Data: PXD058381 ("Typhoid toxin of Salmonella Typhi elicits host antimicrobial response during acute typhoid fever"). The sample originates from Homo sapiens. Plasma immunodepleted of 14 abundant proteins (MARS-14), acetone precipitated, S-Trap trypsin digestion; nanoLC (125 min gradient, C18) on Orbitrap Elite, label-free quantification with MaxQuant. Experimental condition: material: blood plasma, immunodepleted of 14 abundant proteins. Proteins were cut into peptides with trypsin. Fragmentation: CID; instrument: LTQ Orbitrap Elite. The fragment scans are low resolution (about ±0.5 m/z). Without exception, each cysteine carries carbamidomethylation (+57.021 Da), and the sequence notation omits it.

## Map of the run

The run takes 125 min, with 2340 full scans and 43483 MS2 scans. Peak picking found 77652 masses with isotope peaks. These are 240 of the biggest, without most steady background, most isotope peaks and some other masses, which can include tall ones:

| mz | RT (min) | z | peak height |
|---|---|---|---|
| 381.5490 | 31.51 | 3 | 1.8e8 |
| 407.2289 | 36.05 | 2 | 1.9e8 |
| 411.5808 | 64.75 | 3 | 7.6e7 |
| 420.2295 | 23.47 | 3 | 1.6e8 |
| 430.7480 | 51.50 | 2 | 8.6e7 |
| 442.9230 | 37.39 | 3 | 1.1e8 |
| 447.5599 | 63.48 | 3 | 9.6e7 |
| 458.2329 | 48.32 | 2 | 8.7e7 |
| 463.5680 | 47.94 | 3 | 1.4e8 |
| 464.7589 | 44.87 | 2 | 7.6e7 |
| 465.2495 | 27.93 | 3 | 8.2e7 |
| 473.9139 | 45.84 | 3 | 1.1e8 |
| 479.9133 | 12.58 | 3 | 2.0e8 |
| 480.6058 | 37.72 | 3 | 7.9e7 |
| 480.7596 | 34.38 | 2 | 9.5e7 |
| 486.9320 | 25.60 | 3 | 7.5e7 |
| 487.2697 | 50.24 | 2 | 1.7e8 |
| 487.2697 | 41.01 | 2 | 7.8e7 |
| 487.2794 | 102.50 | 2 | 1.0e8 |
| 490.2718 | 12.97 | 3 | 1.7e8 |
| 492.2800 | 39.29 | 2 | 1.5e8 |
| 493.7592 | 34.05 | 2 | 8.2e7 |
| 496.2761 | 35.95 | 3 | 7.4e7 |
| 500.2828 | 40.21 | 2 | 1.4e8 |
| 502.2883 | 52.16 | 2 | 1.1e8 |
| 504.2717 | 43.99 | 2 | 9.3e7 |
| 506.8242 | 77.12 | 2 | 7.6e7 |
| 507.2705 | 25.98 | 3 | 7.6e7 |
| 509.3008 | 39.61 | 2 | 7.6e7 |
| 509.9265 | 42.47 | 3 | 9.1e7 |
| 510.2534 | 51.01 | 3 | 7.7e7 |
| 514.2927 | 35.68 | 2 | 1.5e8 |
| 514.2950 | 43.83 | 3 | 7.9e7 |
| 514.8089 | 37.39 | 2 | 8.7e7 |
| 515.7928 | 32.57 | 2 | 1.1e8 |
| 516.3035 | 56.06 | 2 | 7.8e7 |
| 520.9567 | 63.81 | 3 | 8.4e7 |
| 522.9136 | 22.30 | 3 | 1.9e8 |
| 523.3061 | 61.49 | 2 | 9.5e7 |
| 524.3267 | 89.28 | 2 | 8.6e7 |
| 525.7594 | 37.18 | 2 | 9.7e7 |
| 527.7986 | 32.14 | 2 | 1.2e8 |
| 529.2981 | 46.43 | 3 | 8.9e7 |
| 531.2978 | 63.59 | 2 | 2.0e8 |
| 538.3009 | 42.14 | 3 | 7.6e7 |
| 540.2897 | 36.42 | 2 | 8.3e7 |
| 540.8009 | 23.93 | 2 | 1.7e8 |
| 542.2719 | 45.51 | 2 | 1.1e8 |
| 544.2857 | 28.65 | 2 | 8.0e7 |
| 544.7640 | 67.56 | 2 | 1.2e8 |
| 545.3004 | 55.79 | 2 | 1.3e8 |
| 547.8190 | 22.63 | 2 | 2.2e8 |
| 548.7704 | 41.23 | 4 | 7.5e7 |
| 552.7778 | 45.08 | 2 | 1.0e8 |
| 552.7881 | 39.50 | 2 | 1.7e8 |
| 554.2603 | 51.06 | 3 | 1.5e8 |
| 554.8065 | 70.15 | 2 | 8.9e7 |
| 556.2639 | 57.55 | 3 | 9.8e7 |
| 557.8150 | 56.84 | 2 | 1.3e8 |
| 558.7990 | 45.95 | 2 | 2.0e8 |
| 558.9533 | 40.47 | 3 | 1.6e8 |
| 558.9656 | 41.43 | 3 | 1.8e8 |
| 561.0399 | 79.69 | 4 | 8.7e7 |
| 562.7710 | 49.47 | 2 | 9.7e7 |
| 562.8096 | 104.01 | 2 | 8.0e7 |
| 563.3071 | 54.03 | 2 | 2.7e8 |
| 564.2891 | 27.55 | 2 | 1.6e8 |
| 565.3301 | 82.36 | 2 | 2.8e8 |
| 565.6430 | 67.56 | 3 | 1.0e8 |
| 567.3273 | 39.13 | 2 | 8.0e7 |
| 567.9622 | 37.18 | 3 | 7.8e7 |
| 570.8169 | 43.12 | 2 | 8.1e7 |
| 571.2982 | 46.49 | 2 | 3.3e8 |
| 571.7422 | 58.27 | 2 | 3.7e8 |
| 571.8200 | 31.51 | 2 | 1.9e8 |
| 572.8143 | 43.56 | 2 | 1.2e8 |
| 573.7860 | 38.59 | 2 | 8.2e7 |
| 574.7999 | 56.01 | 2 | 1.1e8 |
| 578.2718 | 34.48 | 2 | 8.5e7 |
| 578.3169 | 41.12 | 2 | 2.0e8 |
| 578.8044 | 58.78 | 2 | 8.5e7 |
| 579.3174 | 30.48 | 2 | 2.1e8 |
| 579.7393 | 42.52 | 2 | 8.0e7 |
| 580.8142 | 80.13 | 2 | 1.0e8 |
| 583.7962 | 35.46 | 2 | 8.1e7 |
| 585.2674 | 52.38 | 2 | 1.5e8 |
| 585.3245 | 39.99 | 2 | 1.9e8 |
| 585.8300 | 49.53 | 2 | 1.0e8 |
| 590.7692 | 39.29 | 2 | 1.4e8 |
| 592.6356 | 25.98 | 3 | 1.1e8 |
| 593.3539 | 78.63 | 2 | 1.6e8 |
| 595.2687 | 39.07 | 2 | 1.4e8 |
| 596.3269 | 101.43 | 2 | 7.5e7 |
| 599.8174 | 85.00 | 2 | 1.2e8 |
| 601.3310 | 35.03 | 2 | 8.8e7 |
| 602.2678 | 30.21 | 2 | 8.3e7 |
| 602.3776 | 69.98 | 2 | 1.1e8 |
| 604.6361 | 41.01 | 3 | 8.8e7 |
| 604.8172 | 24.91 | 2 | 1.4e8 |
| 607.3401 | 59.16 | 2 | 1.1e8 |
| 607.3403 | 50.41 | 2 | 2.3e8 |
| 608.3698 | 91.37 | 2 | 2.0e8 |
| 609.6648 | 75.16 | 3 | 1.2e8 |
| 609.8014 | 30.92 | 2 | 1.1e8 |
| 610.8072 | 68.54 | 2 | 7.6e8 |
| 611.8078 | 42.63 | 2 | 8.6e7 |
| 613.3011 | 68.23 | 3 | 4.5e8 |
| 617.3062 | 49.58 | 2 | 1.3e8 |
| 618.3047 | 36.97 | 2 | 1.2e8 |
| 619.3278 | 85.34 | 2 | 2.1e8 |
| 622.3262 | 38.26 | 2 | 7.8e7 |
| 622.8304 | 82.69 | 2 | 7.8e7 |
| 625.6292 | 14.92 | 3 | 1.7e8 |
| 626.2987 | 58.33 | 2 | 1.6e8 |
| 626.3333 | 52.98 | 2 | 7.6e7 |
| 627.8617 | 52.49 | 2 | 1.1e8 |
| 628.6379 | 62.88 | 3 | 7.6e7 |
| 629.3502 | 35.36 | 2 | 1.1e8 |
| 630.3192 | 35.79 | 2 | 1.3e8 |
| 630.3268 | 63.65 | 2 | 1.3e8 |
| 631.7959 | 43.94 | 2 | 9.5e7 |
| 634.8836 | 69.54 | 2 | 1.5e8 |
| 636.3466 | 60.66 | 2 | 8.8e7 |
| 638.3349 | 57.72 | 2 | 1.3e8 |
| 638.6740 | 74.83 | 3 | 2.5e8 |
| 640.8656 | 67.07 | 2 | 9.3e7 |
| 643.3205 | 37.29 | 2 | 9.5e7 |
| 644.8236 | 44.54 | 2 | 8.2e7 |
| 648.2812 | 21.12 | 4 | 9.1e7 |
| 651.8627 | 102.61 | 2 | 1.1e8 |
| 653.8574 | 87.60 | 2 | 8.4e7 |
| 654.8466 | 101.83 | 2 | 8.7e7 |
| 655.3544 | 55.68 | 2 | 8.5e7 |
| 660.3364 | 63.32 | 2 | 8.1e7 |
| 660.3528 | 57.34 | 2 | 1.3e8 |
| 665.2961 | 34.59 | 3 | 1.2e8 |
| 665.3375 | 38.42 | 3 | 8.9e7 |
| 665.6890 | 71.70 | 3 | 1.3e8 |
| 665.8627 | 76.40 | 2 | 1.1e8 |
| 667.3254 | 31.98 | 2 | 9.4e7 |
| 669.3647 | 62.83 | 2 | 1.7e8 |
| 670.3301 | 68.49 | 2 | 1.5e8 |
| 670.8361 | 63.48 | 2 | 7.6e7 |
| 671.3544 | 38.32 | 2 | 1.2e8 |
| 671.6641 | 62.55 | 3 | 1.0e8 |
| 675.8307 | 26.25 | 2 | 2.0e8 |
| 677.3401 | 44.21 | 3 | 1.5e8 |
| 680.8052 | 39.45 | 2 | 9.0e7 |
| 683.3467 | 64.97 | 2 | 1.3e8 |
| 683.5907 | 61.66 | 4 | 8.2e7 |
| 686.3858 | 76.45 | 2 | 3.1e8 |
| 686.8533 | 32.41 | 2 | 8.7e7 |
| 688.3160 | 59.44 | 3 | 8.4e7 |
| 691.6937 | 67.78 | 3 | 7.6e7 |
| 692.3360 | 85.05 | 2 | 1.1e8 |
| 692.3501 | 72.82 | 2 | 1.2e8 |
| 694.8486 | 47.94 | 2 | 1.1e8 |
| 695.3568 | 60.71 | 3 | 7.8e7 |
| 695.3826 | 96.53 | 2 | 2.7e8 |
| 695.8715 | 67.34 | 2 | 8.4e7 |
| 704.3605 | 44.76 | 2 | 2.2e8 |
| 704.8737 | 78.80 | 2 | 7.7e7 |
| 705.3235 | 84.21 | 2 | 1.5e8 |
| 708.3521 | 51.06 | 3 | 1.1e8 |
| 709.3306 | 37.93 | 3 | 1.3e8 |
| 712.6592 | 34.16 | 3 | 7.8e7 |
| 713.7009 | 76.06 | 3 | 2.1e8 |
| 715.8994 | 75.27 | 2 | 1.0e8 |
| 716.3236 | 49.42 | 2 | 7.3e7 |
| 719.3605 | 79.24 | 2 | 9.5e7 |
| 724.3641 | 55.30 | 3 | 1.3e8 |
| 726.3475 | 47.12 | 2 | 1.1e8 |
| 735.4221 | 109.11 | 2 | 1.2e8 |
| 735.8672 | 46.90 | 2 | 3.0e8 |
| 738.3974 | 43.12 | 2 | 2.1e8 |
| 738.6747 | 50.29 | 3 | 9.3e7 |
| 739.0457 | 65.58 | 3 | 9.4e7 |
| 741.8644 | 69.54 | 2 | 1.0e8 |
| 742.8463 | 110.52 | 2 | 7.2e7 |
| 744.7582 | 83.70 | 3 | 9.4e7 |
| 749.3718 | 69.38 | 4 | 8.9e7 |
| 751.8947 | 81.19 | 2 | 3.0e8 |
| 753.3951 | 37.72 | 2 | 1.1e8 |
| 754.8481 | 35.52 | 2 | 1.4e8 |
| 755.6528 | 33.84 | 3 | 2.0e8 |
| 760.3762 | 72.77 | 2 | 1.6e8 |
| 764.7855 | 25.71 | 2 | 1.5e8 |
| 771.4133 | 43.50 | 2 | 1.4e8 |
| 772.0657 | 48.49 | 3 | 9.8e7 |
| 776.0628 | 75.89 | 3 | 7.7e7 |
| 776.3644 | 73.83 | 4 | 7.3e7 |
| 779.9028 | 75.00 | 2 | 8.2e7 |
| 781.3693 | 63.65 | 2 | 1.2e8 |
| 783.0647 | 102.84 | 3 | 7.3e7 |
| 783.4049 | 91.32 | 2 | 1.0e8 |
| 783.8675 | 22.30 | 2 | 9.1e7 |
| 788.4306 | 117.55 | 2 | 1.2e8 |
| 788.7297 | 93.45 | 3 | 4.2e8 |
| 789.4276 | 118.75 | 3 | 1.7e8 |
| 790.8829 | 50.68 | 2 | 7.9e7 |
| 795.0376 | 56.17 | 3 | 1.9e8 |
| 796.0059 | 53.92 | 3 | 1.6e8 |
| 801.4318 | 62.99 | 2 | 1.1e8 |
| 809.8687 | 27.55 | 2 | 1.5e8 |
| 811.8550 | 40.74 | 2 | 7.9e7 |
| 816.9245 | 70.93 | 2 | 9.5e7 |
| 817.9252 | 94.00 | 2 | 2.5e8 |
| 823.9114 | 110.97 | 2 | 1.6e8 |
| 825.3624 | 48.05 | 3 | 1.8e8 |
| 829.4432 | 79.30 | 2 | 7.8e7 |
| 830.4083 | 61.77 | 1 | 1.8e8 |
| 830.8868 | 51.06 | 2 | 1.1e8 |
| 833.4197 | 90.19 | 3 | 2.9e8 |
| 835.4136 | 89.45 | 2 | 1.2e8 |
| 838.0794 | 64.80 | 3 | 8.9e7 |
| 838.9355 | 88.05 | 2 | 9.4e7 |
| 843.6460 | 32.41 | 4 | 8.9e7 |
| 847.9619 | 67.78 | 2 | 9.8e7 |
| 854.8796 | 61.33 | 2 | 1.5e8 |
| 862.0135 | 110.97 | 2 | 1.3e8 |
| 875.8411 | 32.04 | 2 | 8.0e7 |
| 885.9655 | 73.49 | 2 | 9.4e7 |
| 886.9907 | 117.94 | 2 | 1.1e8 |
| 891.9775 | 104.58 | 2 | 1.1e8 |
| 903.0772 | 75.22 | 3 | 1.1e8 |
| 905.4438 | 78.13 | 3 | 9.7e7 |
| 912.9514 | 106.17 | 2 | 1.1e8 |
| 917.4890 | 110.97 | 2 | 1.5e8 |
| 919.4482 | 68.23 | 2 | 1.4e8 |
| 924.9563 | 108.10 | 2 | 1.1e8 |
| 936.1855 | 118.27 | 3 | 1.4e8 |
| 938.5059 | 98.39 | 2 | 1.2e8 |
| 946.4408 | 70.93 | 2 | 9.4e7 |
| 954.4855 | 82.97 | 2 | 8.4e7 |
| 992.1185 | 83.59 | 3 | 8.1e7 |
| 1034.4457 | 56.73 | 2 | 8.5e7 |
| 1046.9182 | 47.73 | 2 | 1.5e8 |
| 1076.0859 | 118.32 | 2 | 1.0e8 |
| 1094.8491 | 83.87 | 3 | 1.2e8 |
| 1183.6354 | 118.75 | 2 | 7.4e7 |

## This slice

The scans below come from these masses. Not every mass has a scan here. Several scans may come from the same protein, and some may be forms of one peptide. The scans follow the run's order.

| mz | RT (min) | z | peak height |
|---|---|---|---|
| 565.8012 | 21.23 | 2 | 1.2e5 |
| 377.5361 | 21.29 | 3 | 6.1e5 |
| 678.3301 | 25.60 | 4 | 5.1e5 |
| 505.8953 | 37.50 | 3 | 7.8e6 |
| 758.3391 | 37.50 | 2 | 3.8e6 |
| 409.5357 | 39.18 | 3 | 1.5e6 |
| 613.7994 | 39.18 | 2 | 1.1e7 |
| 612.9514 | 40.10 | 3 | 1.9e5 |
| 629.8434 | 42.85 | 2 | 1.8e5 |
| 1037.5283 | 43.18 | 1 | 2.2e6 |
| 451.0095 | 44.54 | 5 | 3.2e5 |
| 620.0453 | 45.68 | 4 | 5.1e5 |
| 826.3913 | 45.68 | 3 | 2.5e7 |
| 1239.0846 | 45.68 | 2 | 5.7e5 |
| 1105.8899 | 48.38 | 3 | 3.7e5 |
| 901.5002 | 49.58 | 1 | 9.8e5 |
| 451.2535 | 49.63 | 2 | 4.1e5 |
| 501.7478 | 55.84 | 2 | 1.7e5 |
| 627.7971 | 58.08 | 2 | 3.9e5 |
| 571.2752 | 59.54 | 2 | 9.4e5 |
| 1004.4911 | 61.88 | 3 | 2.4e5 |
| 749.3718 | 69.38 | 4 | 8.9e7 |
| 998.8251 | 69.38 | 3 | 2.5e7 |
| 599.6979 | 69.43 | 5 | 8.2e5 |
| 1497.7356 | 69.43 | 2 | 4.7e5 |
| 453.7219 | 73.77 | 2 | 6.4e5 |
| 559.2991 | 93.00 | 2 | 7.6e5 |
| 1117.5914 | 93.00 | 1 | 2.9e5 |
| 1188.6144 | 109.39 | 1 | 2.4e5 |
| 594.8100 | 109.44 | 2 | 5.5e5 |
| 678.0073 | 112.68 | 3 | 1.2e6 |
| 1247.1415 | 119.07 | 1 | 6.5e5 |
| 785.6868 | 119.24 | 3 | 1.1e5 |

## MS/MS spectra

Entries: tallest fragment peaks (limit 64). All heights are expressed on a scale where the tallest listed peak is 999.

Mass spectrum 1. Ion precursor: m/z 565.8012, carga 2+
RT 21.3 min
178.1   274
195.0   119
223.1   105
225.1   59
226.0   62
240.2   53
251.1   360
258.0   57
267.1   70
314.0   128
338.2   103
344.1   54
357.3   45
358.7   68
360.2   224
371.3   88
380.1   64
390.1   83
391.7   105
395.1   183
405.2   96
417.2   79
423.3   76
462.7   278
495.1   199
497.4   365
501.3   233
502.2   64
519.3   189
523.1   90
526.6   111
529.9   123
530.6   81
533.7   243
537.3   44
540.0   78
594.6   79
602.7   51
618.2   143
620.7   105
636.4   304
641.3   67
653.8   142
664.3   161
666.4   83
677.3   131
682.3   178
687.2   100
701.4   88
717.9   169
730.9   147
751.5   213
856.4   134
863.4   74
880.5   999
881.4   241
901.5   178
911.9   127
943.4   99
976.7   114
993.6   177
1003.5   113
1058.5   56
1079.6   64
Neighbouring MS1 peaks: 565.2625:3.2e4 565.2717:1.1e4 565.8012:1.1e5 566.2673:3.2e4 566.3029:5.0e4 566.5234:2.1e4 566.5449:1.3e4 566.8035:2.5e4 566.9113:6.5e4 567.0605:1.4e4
Explained peaks: {"y3": 390.1, "y4": 537.3, "y5": 636.4, "y6": 751.5, "y7": 880.5, "y8": 993.6, "y8^2+": 497.4, "b2": 251.1, "b3": 380.1, "b4": 495.1, "y4-H2O": 519.3, "y7-NH3": 863.4, "a2": 223.1, "y7 iso1": 881.4}
Candidate peptides:
#1 HLEDVFSKR (firm, 99%)

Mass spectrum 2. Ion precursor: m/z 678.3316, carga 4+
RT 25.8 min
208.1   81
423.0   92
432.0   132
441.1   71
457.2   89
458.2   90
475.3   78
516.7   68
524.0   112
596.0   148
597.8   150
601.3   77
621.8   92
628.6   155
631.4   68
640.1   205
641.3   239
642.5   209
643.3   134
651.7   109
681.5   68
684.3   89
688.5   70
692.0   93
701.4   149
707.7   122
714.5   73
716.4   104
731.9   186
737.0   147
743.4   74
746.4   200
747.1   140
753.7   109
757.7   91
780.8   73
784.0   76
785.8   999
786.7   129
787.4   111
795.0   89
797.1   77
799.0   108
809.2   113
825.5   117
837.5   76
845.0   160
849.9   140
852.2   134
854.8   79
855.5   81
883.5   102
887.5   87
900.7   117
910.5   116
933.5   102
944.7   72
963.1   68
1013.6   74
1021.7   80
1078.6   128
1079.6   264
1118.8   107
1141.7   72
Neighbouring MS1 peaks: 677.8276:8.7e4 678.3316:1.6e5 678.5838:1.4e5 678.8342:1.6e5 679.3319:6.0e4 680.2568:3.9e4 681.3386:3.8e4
Explained peaks: {"y8": 933.5, "y10^2+": 596.0, "y13^2+": 737.0, "y14^2+": 785.8, "y15^2+": 849.9, "y20^2+": 1118.8, "y22^3+": 799.0, "y23^3+": 852.2, "b4": 475.3, "b6": 701.4, "b9": 1013.6, "b10": 1141.7, "b4-H2O": 457.2, "b6-NH3": 684.3}
Candidate peptides:
#1 (fo)-KCSAPEPSQKPPGKPCPGLAYEQR (fair, 65%)
#2 KCS(fo)APEPSQKPPGKPCPGLAYEQR (speculative, 15%)
#3 K(fo)CSAPEPSQKPPGKPCPGLAYEQR (speculative, 10%)
The fragments leave the site open.

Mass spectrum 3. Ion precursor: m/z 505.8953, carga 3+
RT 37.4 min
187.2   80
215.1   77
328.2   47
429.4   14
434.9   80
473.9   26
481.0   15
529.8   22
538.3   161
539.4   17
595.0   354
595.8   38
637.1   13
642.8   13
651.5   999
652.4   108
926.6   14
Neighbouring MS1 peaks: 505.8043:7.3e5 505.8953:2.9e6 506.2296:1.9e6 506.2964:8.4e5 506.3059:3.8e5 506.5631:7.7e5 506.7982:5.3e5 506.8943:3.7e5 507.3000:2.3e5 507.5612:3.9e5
Explained peaks: {"y8^2+": 473.9, "y9^2+": 538.3, "y11^2+": 651.5, "b2": 215.1, "a2": 187.2}
Candidate peptides:
#1 LTPEEMMDSSTFK (good, 90%)

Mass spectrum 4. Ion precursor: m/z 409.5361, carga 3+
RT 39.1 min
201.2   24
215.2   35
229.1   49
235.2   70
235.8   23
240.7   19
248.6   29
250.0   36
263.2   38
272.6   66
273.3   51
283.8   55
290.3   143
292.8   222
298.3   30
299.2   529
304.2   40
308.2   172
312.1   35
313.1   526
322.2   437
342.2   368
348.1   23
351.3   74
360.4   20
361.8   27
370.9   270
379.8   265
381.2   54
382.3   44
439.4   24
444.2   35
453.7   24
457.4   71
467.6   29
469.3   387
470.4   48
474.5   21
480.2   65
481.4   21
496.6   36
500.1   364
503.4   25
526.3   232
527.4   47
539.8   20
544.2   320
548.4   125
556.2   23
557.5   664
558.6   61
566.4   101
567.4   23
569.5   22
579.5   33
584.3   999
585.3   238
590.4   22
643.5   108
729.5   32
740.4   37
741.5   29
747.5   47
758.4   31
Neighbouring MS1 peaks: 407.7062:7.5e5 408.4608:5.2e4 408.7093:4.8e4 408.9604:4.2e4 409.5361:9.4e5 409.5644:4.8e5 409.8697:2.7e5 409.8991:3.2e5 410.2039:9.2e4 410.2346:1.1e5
Explained peaks: {"y2": 322.2, "y3": 469.3, "y4": 584.3, "y4^2+": 292.8, "y5^2+": 342.2, "b4": 457.4, "b5": 544.2, "b6": 643.5, "b7": 758.4, "b7^2+": 379.8, "y4-H2O": 566.4, "b5-H2O": 526.3, "b7-H2O^2+": 370.9, "y3 iso1": 470.4, "b5-H2O iso1": 527.4, "y4 iso1": 585.3}
Candidate peptides:
#1 RQDGSVDFFR (firm, 99%)

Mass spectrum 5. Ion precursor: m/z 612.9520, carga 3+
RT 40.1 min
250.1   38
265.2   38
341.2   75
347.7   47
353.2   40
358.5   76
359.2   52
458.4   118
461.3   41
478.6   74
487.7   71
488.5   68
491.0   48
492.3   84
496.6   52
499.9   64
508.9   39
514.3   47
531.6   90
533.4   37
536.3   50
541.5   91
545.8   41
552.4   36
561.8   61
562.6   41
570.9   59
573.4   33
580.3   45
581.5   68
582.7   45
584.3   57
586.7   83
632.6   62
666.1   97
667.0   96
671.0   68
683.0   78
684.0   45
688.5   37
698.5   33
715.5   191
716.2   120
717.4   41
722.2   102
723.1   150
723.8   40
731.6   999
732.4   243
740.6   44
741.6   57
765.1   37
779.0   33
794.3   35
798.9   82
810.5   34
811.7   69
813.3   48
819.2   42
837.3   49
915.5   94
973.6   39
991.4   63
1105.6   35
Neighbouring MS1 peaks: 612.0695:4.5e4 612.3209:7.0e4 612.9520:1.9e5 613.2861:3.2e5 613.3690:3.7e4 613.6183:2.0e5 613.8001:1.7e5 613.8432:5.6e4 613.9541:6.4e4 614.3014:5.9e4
Explained peaks: {"y6": 715.5, "y8": 915.5, "y8^2+": 458.4, "y9^2+": 508.9, "y10^2+": 552.4, "y11^2+": 632.6, "y12^2+": 683.0, "y13^2+": 731.6, "y14^3+": 541.5, "y6-NH3": 698.5, "b3-NH3": 359.2, "b6-H2O": 716.2, "b6-H2O iso1": 717.4}
Candidate peptides:
#1 QSCPTCSTSLLNGHFK (firm, 99%)

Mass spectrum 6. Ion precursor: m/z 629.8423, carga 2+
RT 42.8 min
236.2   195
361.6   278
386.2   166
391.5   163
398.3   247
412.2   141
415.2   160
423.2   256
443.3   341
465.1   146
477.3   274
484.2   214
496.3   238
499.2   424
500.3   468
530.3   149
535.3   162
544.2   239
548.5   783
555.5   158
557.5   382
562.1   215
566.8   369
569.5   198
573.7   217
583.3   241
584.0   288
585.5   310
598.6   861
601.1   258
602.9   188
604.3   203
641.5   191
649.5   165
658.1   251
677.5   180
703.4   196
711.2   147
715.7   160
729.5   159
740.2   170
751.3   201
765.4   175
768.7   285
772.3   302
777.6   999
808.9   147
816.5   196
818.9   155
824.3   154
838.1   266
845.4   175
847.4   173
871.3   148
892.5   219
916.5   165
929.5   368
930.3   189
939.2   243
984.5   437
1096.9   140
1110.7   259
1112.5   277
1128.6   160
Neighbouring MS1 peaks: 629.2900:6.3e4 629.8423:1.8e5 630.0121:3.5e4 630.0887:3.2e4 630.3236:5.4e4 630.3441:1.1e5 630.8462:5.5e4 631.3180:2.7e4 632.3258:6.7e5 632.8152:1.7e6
Explained peaks: {"y5": 544.2, "y6": 601.1, "y7": 729.5, "b4": 386.2, "b5": 443.3, "b6": 530.3, "b7": 658.1, "b9": 871.3, "b12": 1112.5, "y7-H2O": 711.2, "a5": 415.2}
Candidate peptides:
#1 GLSKGSQGK(fo)GSPK (tentative, 45%)
#2 GLSKGSQGKGS(fo)PK (speculative, 30%)
#3 GLSKGSQGKGSPK(fo) (speculative, 15%)
The fragments leave the site open.

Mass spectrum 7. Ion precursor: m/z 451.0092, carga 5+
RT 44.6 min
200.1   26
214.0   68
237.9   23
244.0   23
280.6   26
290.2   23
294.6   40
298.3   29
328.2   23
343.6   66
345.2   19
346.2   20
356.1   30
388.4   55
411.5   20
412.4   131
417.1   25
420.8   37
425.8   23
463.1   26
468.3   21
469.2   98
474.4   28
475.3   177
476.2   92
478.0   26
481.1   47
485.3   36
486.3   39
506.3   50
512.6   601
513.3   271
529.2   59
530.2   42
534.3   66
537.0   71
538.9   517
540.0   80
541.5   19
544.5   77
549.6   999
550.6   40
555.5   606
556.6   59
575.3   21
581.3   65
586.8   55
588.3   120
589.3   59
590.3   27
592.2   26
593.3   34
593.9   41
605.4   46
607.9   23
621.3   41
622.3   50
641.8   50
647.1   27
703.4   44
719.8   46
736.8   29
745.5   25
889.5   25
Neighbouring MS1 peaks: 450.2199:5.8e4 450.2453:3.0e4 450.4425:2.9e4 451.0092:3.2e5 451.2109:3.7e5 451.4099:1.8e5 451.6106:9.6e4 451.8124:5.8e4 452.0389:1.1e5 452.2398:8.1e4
Explained peaks: {"y2": 290.2, "y5": 703.4, "y6": 889.5, "y11^3+": 512.6, "y12^3+": 555.5, "b3": 328.2, "b4": 475.3, "b5": 588.3, "b5 iso1": 589.3}
Candidate peptides:
#1 VPMM(ox)LQDQEHHWYLHDR (fair, 75%)
#2 VPM(ox)MLQDQEHHWYLHDR (speculative, 20%)
The fragments leave the site open.

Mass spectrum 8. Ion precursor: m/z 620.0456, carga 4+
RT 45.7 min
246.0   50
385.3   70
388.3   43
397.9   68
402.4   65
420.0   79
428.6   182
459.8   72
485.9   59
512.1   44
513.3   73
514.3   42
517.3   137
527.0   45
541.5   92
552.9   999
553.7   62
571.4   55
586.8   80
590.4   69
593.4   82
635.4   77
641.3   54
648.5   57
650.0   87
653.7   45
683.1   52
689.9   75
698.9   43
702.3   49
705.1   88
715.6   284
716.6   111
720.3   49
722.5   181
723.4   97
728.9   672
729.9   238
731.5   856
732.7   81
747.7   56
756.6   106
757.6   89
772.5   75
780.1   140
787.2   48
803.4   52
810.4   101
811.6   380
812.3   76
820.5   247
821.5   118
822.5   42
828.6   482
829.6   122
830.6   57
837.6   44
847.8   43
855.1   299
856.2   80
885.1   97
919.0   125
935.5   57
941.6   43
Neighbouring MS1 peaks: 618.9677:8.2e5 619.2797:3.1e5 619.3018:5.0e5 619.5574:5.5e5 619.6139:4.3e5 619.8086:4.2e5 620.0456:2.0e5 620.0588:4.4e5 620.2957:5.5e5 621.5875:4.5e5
Explained peaks: {"y6": 715.6, "y7": 828.6, "y14^2+": 811.6, "y14^3+": 541.5, "y15^2+": 855.1, "y16^2+": 919.0, "b5": 513.3, "b6": 641.3, "y7-H2O": 810.4, "b13-H2O^2+ or y13-H2O^2+": 722.5, "y13^2+ or b13^2+": 731.5, "y6 iso1": 716.6, "y7 iso1": 829.6}
Candidate peptides:
#1 PTVSQQQSCPTCSTSLLNGHFK (good, 90%)

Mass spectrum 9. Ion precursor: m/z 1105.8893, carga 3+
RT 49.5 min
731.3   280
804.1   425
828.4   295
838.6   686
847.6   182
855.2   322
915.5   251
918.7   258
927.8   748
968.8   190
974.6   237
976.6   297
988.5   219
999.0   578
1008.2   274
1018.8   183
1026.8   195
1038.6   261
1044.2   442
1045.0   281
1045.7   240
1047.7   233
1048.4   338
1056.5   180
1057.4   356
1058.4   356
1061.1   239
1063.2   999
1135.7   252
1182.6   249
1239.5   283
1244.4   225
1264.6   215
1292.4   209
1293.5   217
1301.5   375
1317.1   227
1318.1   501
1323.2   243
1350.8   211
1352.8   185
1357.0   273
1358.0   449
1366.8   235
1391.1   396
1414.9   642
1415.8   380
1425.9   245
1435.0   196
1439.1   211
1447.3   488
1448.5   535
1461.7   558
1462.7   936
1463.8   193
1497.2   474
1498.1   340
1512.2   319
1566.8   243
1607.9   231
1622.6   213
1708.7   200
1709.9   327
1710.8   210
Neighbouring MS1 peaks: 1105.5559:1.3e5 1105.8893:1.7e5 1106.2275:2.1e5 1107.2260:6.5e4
Explained peaks: {"y7": 828.4, "y8": 915.5, "y13": 1461.7, "y15": 1708.7, "y15^2+": 855.2, "y18^2+": 1047.7, "y22^2+": 1239.5, "y23^2+": 1318.1, "y24^2+": 1391.1, "y26^2+": 1497.2, "y27^3+": 1044.2, "y28^3+": 1063.2, "b7": 838.6, "b10": 1135.7, "b12": 1350.8, "b14": 1607.9, "b17^2+": 976.6, "b23^2+": 1301.5, "b24^2+": 1358.0, "b25^2+": 1414.9, "b27^2+": 1512.2, "y17-H2O^2+": 974.6, "b16^2+ or y24^3+": 927.8}
Candidate peptides:
#1 KGHVLFRPTVSQQQ(deam)SCPTCSTSLLNGHFK (speculative, 30%)
#2 KGHVLFRPTVSQQ(deam)QSCPTCSTSLLNGHFK (speculative, 25%)
#3 KGHVLFRPTVSQ(deam)QQSCPTCSTSLLNGHFK (speculative, 15%)
#4 KGHVLFRPTVSQQQSCPTCSTSLLN(deam)GHFK (speculative, 15%)
The fragments leave the site open.

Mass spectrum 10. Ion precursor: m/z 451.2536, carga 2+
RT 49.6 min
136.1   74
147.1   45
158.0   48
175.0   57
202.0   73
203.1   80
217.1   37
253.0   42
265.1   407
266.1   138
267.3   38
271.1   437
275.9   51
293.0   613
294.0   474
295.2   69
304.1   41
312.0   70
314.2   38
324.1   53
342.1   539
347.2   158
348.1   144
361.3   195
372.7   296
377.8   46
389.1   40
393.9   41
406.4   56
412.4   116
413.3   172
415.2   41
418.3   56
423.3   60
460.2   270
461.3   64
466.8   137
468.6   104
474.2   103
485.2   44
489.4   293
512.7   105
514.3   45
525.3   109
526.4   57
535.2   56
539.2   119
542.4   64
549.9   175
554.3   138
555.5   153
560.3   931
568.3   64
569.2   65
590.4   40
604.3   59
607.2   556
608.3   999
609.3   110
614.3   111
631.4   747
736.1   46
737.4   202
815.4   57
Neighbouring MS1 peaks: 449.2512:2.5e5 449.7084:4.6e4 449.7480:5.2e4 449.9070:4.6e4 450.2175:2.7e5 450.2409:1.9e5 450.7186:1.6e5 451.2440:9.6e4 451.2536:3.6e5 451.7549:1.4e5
Explained peaks: {"y1": 147.1, "y3": 361.3, "y4": 489.4, "y5": 560.3, "y6": 631.4, "y7^2+": 372.7, "b1": 158.0, "b2": 271.1, "b3": 342.1, "b4": 413.3, "y5-H2O": 542.4, "b2-H2O": 253.0, "b3-H2O": 324.1, "b7-H2O": 737.4, "a3": 314.2, "a6 or y6-NH3": 614.3}
Candidate peptides:
#1 (fo)-ELAAQTIK (good, 85%)

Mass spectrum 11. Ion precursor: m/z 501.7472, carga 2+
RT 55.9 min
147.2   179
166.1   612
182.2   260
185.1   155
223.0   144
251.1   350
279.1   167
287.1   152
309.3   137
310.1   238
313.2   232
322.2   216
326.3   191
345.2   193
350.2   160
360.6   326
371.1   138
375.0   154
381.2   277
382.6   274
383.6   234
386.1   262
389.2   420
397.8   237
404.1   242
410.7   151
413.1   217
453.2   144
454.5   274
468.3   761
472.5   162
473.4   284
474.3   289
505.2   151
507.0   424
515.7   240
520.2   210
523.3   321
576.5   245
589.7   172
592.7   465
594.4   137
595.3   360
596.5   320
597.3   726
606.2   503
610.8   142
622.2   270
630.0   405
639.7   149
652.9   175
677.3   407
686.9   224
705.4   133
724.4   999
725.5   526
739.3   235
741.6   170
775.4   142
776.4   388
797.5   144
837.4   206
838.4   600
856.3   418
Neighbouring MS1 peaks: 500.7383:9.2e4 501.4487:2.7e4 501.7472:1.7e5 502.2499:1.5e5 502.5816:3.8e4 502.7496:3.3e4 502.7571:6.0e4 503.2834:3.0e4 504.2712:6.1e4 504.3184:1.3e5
Explained peaks: {"y1": 147.2, "y3": 381.2, "y5": 595.3, "y6": 724.4, "y7": 837.4, "b1": 166.1, "b2": 279.1, "b4": 523.3, "b5": 622.2, "b7": 856.3, "b4-H2O": 505.2, "a2": 251.1, "y6 iso1": 725.5}
Candidate peptides:
#1 (fo)-HLEDVFSK (good, 85%)

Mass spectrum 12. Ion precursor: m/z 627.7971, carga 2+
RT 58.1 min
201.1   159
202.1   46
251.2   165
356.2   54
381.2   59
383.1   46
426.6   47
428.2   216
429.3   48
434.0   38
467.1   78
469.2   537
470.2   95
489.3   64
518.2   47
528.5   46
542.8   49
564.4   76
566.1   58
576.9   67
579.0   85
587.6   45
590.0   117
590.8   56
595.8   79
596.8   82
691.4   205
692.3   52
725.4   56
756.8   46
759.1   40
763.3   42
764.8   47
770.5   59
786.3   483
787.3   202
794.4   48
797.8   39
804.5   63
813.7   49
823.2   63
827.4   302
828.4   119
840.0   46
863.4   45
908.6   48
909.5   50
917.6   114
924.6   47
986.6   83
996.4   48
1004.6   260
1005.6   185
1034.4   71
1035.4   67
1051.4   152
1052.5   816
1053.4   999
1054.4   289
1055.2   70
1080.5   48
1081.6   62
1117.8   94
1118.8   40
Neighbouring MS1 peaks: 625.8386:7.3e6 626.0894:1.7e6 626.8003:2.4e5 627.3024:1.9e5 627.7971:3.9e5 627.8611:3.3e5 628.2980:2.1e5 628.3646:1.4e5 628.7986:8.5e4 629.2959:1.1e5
Explained peaks: {"y3": 469.2, "y7": 827.4, "b3": 428.2, "b7": 786.3, "b9": 1080.5, "y9-NH3": 1053.4, "a9 or y9-H2O": 1052.5, "b3 iso1": 429.3, "y3 iso1": 470.2, "b7 iso1": 787.3, "y7 iso1": 828.4, "y9-NH3 iso1": 1054.4}
Candidate peptides:
#1 (fo)-RQDGSVDFFR (fair, 65%)

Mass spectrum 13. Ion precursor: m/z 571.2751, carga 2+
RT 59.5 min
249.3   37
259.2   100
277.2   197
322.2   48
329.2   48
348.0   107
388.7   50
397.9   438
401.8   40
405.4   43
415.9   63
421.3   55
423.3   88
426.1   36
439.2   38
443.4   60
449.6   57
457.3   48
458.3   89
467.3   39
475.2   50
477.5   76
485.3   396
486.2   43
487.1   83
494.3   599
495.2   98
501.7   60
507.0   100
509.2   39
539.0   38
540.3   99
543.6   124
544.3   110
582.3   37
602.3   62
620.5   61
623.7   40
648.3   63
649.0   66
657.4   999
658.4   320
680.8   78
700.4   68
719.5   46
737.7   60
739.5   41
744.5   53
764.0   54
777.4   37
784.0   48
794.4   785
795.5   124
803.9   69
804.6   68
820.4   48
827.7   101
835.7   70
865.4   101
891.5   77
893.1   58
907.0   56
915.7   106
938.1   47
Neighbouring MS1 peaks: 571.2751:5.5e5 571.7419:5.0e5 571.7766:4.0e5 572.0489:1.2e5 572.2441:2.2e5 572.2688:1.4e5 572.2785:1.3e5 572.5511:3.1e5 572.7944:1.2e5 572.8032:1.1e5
Explained peaks: {"y2": 322.2, "y3": 423.3, "y4": 494.3, "y5": 657.4, "y5^2+": 329.2, "y6": 794.4, "y6^2+": 397.9, "y7": 865.4, "y8^2+": 507.0, "b2": 277.2, "b4": 485.3, "b5": 648.3, "b6": 719.5, "b7": 820.4, "y6-NH3": 777.4, "b2-H2O": 259.2, "b4-H2O": 467.3, "a4": 457.3, "b4 iso1": 486.2, "y4 iso1": 495.2, "y5 iso1": 658.4, "y6 iso1": 795.5}
Candidate peptides:
#1 (fo)-TFAHYATFR (good, 85%)

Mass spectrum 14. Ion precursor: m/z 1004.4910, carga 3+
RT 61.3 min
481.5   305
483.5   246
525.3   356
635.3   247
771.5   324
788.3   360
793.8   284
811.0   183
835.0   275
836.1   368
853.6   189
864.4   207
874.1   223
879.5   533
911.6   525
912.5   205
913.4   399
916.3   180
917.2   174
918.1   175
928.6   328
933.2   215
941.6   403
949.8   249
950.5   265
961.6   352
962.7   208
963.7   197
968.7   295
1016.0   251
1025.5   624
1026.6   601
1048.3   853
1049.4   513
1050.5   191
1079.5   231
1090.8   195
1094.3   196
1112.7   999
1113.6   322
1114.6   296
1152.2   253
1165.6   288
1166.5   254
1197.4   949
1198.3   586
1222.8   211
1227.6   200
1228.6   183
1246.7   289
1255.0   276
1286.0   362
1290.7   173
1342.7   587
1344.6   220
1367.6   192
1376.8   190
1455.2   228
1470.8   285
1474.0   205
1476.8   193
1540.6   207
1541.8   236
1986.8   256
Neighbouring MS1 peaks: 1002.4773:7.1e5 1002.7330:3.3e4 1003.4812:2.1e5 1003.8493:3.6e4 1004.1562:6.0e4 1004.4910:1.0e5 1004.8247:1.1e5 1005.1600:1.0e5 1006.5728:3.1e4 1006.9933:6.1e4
Explained peaks: {"y8": 928.6, "y9": 1025.5, "y10": 1112.7, "y14": 1540.6, "y15^2+": 835.0, "y19^2+": 1048.3, "y22^2+": 1197.4, "y23^2+": 1255.0, "y24^3+": 879.5, "y25^3+": 918.1, "b8": 788.3, "b9": 916.3, "b13": 1342.7, "b14": 1470.8, "b18^2+": 949.8, "b21^2+": 1090.8, "y8-NH3": 911.6, "y26^3+ or b18-NH3^2+": 941.6, "y11 or b12": 1227.6, "y8-NH3 iso1": 912.5, "y10 iso1": 1113.6, "y14 iso1": 1541.8}
Candidate peptides:
#1 GMADQDGLKPTIDKPSEDSPPLEM(ox)LGPR at M+1 (tentative, 40%)

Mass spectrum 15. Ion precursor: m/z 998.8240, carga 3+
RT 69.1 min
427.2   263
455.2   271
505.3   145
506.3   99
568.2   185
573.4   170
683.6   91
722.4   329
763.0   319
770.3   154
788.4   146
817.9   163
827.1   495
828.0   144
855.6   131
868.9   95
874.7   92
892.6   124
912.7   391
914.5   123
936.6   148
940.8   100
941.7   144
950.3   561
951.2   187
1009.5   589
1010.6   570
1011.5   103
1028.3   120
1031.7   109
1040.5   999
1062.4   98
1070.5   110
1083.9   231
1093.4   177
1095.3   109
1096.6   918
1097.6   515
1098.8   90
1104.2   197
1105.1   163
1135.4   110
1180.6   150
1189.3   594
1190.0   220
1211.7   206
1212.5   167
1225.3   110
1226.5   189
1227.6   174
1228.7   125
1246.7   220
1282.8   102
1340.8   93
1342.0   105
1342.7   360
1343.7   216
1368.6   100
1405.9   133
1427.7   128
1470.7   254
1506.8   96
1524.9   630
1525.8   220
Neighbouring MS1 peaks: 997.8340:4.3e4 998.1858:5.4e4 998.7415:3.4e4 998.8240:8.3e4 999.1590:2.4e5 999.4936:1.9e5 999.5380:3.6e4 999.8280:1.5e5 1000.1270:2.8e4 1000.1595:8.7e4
Explained peaks: {"y5": 573.4, "y8": 912.7, "y9": 1009.5, "y10": 1096.6, "y11": 1211.7, "y12": 1340.8, "y13": 1427.7, "y14": 1524.9, "y14^2+": 763.0, "y15^2+": 827.1, "y19^2+": 1040.5, "y20^2+": 1104.2, "y22^2+": 1189.3, "y23^2+": 1246.7, "y25^2+": 1368.6, "b8": 788.4, "b13": 1342.7, "b14": 1470.7, "b17^2+": 892.6, "b18^2+": 950.3, "b8-H2O": 770.3, "y10 iso1": 1097.6, "y11 iso1": 1212.5, "b13 iso1": 1343.7, "y14 iso1": 1525.8}
Candidate peptides:
#1 GMADQDGLKPTIDKPSEDSPPLEMLGPR (firm, 99%)

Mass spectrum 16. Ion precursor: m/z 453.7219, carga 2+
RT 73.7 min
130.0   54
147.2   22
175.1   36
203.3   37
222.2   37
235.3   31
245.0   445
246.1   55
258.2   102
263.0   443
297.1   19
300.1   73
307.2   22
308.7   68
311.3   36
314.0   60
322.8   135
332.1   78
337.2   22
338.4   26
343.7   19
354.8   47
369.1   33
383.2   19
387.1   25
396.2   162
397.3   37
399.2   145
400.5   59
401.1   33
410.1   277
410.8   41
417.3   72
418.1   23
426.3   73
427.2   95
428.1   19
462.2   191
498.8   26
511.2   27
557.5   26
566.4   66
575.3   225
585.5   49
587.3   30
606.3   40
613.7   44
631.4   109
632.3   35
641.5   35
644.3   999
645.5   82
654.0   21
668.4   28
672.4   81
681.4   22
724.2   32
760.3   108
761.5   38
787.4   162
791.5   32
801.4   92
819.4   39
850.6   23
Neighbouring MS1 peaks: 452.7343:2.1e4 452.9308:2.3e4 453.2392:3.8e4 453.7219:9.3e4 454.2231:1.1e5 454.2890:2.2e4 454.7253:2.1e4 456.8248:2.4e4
Explained peaks: {"y6": 644.3, "b5": 587.3, "a4": 462.2, "b2-H2O or y2-H2O": 245.0, "b2 or y2": 263.0, "y6 iso1": 645.5}
Candidate peptides:
#1 DFNIPGFP (good, 95%)

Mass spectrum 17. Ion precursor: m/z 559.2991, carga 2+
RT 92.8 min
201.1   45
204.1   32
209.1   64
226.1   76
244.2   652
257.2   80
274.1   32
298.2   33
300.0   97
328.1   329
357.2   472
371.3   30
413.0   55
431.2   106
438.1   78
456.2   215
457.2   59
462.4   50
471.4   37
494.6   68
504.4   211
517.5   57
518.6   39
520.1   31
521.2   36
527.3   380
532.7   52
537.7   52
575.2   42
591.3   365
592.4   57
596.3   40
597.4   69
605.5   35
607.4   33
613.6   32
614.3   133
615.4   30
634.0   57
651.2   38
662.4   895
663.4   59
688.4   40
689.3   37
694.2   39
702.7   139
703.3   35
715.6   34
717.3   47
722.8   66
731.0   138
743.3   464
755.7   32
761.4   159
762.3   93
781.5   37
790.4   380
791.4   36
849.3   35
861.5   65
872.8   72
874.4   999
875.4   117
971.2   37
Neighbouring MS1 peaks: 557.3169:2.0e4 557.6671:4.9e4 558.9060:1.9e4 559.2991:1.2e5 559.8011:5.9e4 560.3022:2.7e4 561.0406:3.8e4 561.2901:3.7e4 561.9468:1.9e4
Explained peaks: {"y2": 244.2, "y3": 357.2, "y4": 504.4, "y5": 591.3, "y6": 662.4, "y7": 790.4, "y8": 861.5, "y8^2+": 431.2, "b2": 257.2, "b3": 328.1, "b4": 456.2, "b5": 527.3, "b6": 614.3, "b7": 761.4, "b8": 874.4, "y2-H2O": 226.1, "b6-H2O": 596.3, "b7-H2O": 743.3, "a3": 300.0, "b4 iso1": 457.2, "y5 iso1": 592.4, "b6 iso1": 615.4, "y6 iso1": 663.4, "b7 iso1": 762.3, "y7 iso1": 791.4, "b8 iso1": 875.4}
Candidate peptides:
#1 (fo)-LDAQASFLPK (good, 90%)

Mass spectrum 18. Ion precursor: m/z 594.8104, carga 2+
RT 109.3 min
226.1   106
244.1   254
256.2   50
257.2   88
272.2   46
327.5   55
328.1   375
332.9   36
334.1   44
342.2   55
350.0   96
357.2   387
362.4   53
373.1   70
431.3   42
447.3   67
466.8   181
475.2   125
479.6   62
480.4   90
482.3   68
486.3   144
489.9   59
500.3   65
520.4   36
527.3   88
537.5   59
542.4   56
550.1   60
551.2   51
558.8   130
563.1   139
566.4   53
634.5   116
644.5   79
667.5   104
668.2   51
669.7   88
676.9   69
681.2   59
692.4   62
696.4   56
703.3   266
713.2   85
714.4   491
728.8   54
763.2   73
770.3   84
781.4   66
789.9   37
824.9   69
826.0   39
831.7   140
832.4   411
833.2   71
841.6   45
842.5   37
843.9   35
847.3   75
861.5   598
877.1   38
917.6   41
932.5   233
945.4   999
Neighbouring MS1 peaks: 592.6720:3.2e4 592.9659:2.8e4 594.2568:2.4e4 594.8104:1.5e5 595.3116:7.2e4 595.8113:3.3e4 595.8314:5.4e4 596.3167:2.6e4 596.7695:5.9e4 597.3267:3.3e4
Explained peaks: {"y2": 244.1, "y3": 357.2, "y4": 486.3, "y6": 714.4, "y7": 861.5, "y7^2+": 431.3, "y8": 932.5, "y8^2+": 466.8, "b2": 257.2, "b3": 328.1, "b4": 475.2, "b6": 703.3, "b7": 832.4, "b8": 945.4, "y2-H2O": 226.1, "y6-H2O": 696.4, "a4": 447.3, "b7 iso1": 833.2}
Candidate peptides:
#1 (fo)-EVAFDLEIPK (good, 90%)

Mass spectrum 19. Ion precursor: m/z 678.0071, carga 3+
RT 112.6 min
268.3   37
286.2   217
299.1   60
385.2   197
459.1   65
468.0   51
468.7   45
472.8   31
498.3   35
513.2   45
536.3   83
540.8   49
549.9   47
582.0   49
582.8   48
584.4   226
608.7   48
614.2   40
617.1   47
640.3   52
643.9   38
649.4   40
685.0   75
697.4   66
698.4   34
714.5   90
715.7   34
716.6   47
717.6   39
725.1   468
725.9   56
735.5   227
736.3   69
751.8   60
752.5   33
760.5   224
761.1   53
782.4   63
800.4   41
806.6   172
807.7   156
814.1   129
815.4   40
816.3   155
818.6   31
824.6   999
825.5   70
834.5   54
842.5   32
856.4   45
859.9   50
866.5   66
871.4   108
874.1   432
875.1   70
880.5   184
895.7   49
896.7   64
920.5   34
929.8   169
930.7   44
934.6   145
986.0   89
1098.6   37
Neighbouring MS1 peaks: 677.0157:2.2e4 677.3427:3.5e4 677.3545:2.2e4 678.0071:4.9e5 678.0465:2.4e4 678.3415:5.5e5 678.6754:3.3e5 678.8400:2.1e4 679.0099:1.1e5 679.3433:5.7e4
Explained peaks: {"y4": 536.3, "y6": 735.5, "y8": 934.6, "y11^2+": 617.1, "y13^2+": 725.1, "y14^2+": 760.5, "y15^2+": 824.6, "y16^2+": 874.1, "b3": 286.2, "b4": 385.2, "b5": 513.2, "b6": 584.4, "b8": 800.4, "b9": 871.4, "b11": 1098.6, "b18^2+": 929.8, "b8-H2O": 782.4, "y7 or b16^2+": 806.6, "y6 iso1": 736.3}
Candidate peptides:
#1 (fo)-GSLVQASEANLQAAQDFVR (fair, 80%)

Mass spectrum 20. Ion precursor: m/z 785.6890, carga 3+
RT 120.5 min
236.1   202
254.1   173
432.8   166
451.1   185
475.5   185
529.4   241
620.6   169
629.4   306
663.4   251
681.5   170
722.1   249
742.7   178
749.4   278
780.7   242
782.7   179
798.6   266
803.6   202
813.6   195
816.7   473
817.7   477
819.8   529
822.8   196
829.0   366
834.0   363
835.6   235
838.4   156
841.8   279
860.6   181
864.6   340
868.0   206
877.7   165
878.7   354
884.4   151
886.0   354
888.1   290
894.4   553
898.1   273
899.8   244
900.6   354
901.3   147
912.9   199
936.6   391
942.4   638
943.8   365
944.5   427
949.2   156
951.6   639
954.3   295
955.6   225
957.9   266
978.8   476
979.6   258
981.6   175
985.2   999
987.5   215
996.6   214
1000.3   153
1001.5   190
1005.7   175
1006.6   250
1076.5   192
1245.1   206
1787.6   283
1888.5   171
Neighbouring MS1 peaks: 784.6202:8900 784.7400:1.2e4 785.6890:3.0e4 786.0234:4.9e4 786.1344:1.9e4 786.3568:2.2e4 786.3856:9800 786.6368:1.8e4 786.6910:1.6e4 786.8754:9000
Explained peaks: {"y7": 864.6, "y7^2+": 432.8, "y8": 951.6, "y15^2+": 838.4, "y18^2+": 996.6, "b4": 451.1, "b6": 681.5, "y6-H2O": 749.4, "y9-NH3": 1005.7, "y15-H2O^2+": 829.0, "y18-H2O^2+": 987.5, "b6-H2O": 663.4, "b17-H2O^2+": 886.0}
Candidate peptides:
#1 SYLSMVGSCCTSASPTVCFLK (tentative, 40%)
#2 TSSGFSVQWMAGSYSGSWTEAK at M+1 (speculative, 20%)
The fragments do not clearly separate these candidates.

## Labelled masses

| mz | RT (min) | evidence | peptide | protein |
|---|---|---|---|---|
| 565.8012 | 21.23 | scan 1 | HLEDVFSKR | CNDP1 |
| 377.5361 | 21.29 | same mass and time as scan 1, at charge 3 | HLEDVFSKR | CNDP1 |
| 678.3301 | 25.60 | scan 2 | (fo)-KCSAPEPSQKPPGKPCPGLAYEQR (site uncertain) | CFP |
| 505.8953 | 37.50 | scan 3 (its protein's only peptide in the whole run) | LTPEEMMDSSTFK | NIPBL (rests on one peptide) |
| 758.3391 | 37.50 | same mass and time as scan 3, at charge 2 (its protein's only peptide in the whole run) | LTPEEMMDSSTFK | NIPBL (rests on one peptide) |
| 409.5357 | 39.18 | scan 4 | RQDGSVDFFR | FCN3 |
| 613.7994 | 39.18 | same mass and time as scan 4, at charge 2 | RQDGSVDFFR | FCN3 |
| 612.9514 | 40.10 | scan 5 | QSCPTCSTSLLNGHFK | ITIH1 |
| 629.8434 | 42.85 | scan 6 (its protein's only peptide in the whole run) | GLSKGSQGK(fo)GSPK (site uncertain) | EVPL (rests on one peptide) |
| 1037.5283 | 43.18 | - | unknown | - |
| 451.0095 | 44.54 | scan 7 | VPMM(ox)LQDQEHHWYLHDR (site uncertain) | SERPINA4 |
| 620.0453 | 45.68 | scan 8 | PTVSQQQSCPTCSTSLLNGHFK | ITIH1 |
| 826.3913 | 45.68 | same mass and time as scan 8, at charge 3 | PTVSQQQSCPTCSTSLLNGHFK | ITIH1 |
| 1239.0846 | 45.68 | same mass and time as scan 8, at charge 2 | PTVSQQQSCPTCSTSLLNGHFK | ITIH1 |
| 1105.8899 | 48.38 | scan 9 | KGHVLFRPTVSQQQ(deam)SCPTCSTSLLNGHFK (site uncertain) | ITIH1 |
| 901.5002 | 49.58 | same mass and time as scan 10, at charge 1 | (fo)-ELAAQTIK | ITIH1 |
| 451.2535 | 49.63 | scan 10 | (fo)-ELAAQTIK | ITIH1 |
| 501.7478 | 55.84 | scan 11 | (fo)-HLEDVFSK | CNDP1 |
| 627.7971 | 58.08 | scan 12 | (fo)-RQDGSVDFFR (uncertain) | FCN3, if the peptide is right |
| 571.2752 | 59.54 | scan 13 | (fo)-TFAHYATFR | FCN3 |
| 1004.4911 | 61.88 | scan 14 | GMADQDGLKPTIDKPSEDSPPLEM(ox)LGPR at M+1 (only a guess) | ITIH1, if the peptide is right |
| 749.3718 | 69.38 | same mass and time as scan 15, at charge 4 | GMADQDGLKPTIDKPSEDSPPLEMLGPR | ITIH1 |
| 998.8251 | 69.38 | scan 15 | GMADQDGLKPTIDKPSEDSPPLEMLGPR | ITIH1 |
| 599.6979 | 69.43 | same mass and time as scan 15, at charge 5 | GMADQDGLKPTIDKPSEDSPPLEMLGPR | ITIH1 |
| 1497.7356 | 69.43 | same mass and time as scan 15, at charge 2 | GMADQDGLKPTIDKPSEDSPPLEMLGPR | ITIH1 |
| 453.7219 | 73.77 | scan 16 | DFNIPGFP | QSOX1 |
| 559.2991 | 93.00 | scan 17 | (fo)-LDAQASFLPK | ITIH1 |
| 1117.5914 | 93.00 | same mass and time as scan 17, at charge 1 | (fo)-LDAQASFLPK | ITIH1 |
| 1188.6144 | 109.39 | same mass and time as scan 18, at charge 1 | (fo)-EVAFDLEIPK | ITIH1 |
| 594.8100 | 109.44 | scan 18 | (fo)-EVAFDLEIPK | ITIH1 |
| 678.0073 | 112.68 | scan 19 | (fo)-GSLVQASEANLQAAQDFVR (uncertain) | ITIH1, if the peptide is right |
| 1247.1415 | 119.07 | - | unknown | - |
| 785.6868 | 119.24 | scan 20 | SYLSMVGSCCTSASPTVCFLK (only a guess) | GC, if the peptide is right |

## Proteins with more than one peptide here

- Scans 1 and 11: 2 peptides of Beta-Ala-His dipeptidase (CNDP1, Q96KN2). These scans cover residues 393-401 of its 507 residues.
- Scans 4 and 13: 2 peptides of Ficolin-3 (FCN3, O75636). These scans cover residues 136-145 and 191-199 of its 299 residues. Scan 12 may belong here too.
- Scans 5, 8, 9, 10, 15, 17 and 18: 7 peptides of Inter-alpha-trypsin inhibitor heavy chain H1 (ITIH1, P19827). These scans cover residues 84-93, 205-222, 229-257 and 613-640 of its 911 residues. Scans 14 and 19 may belong here too.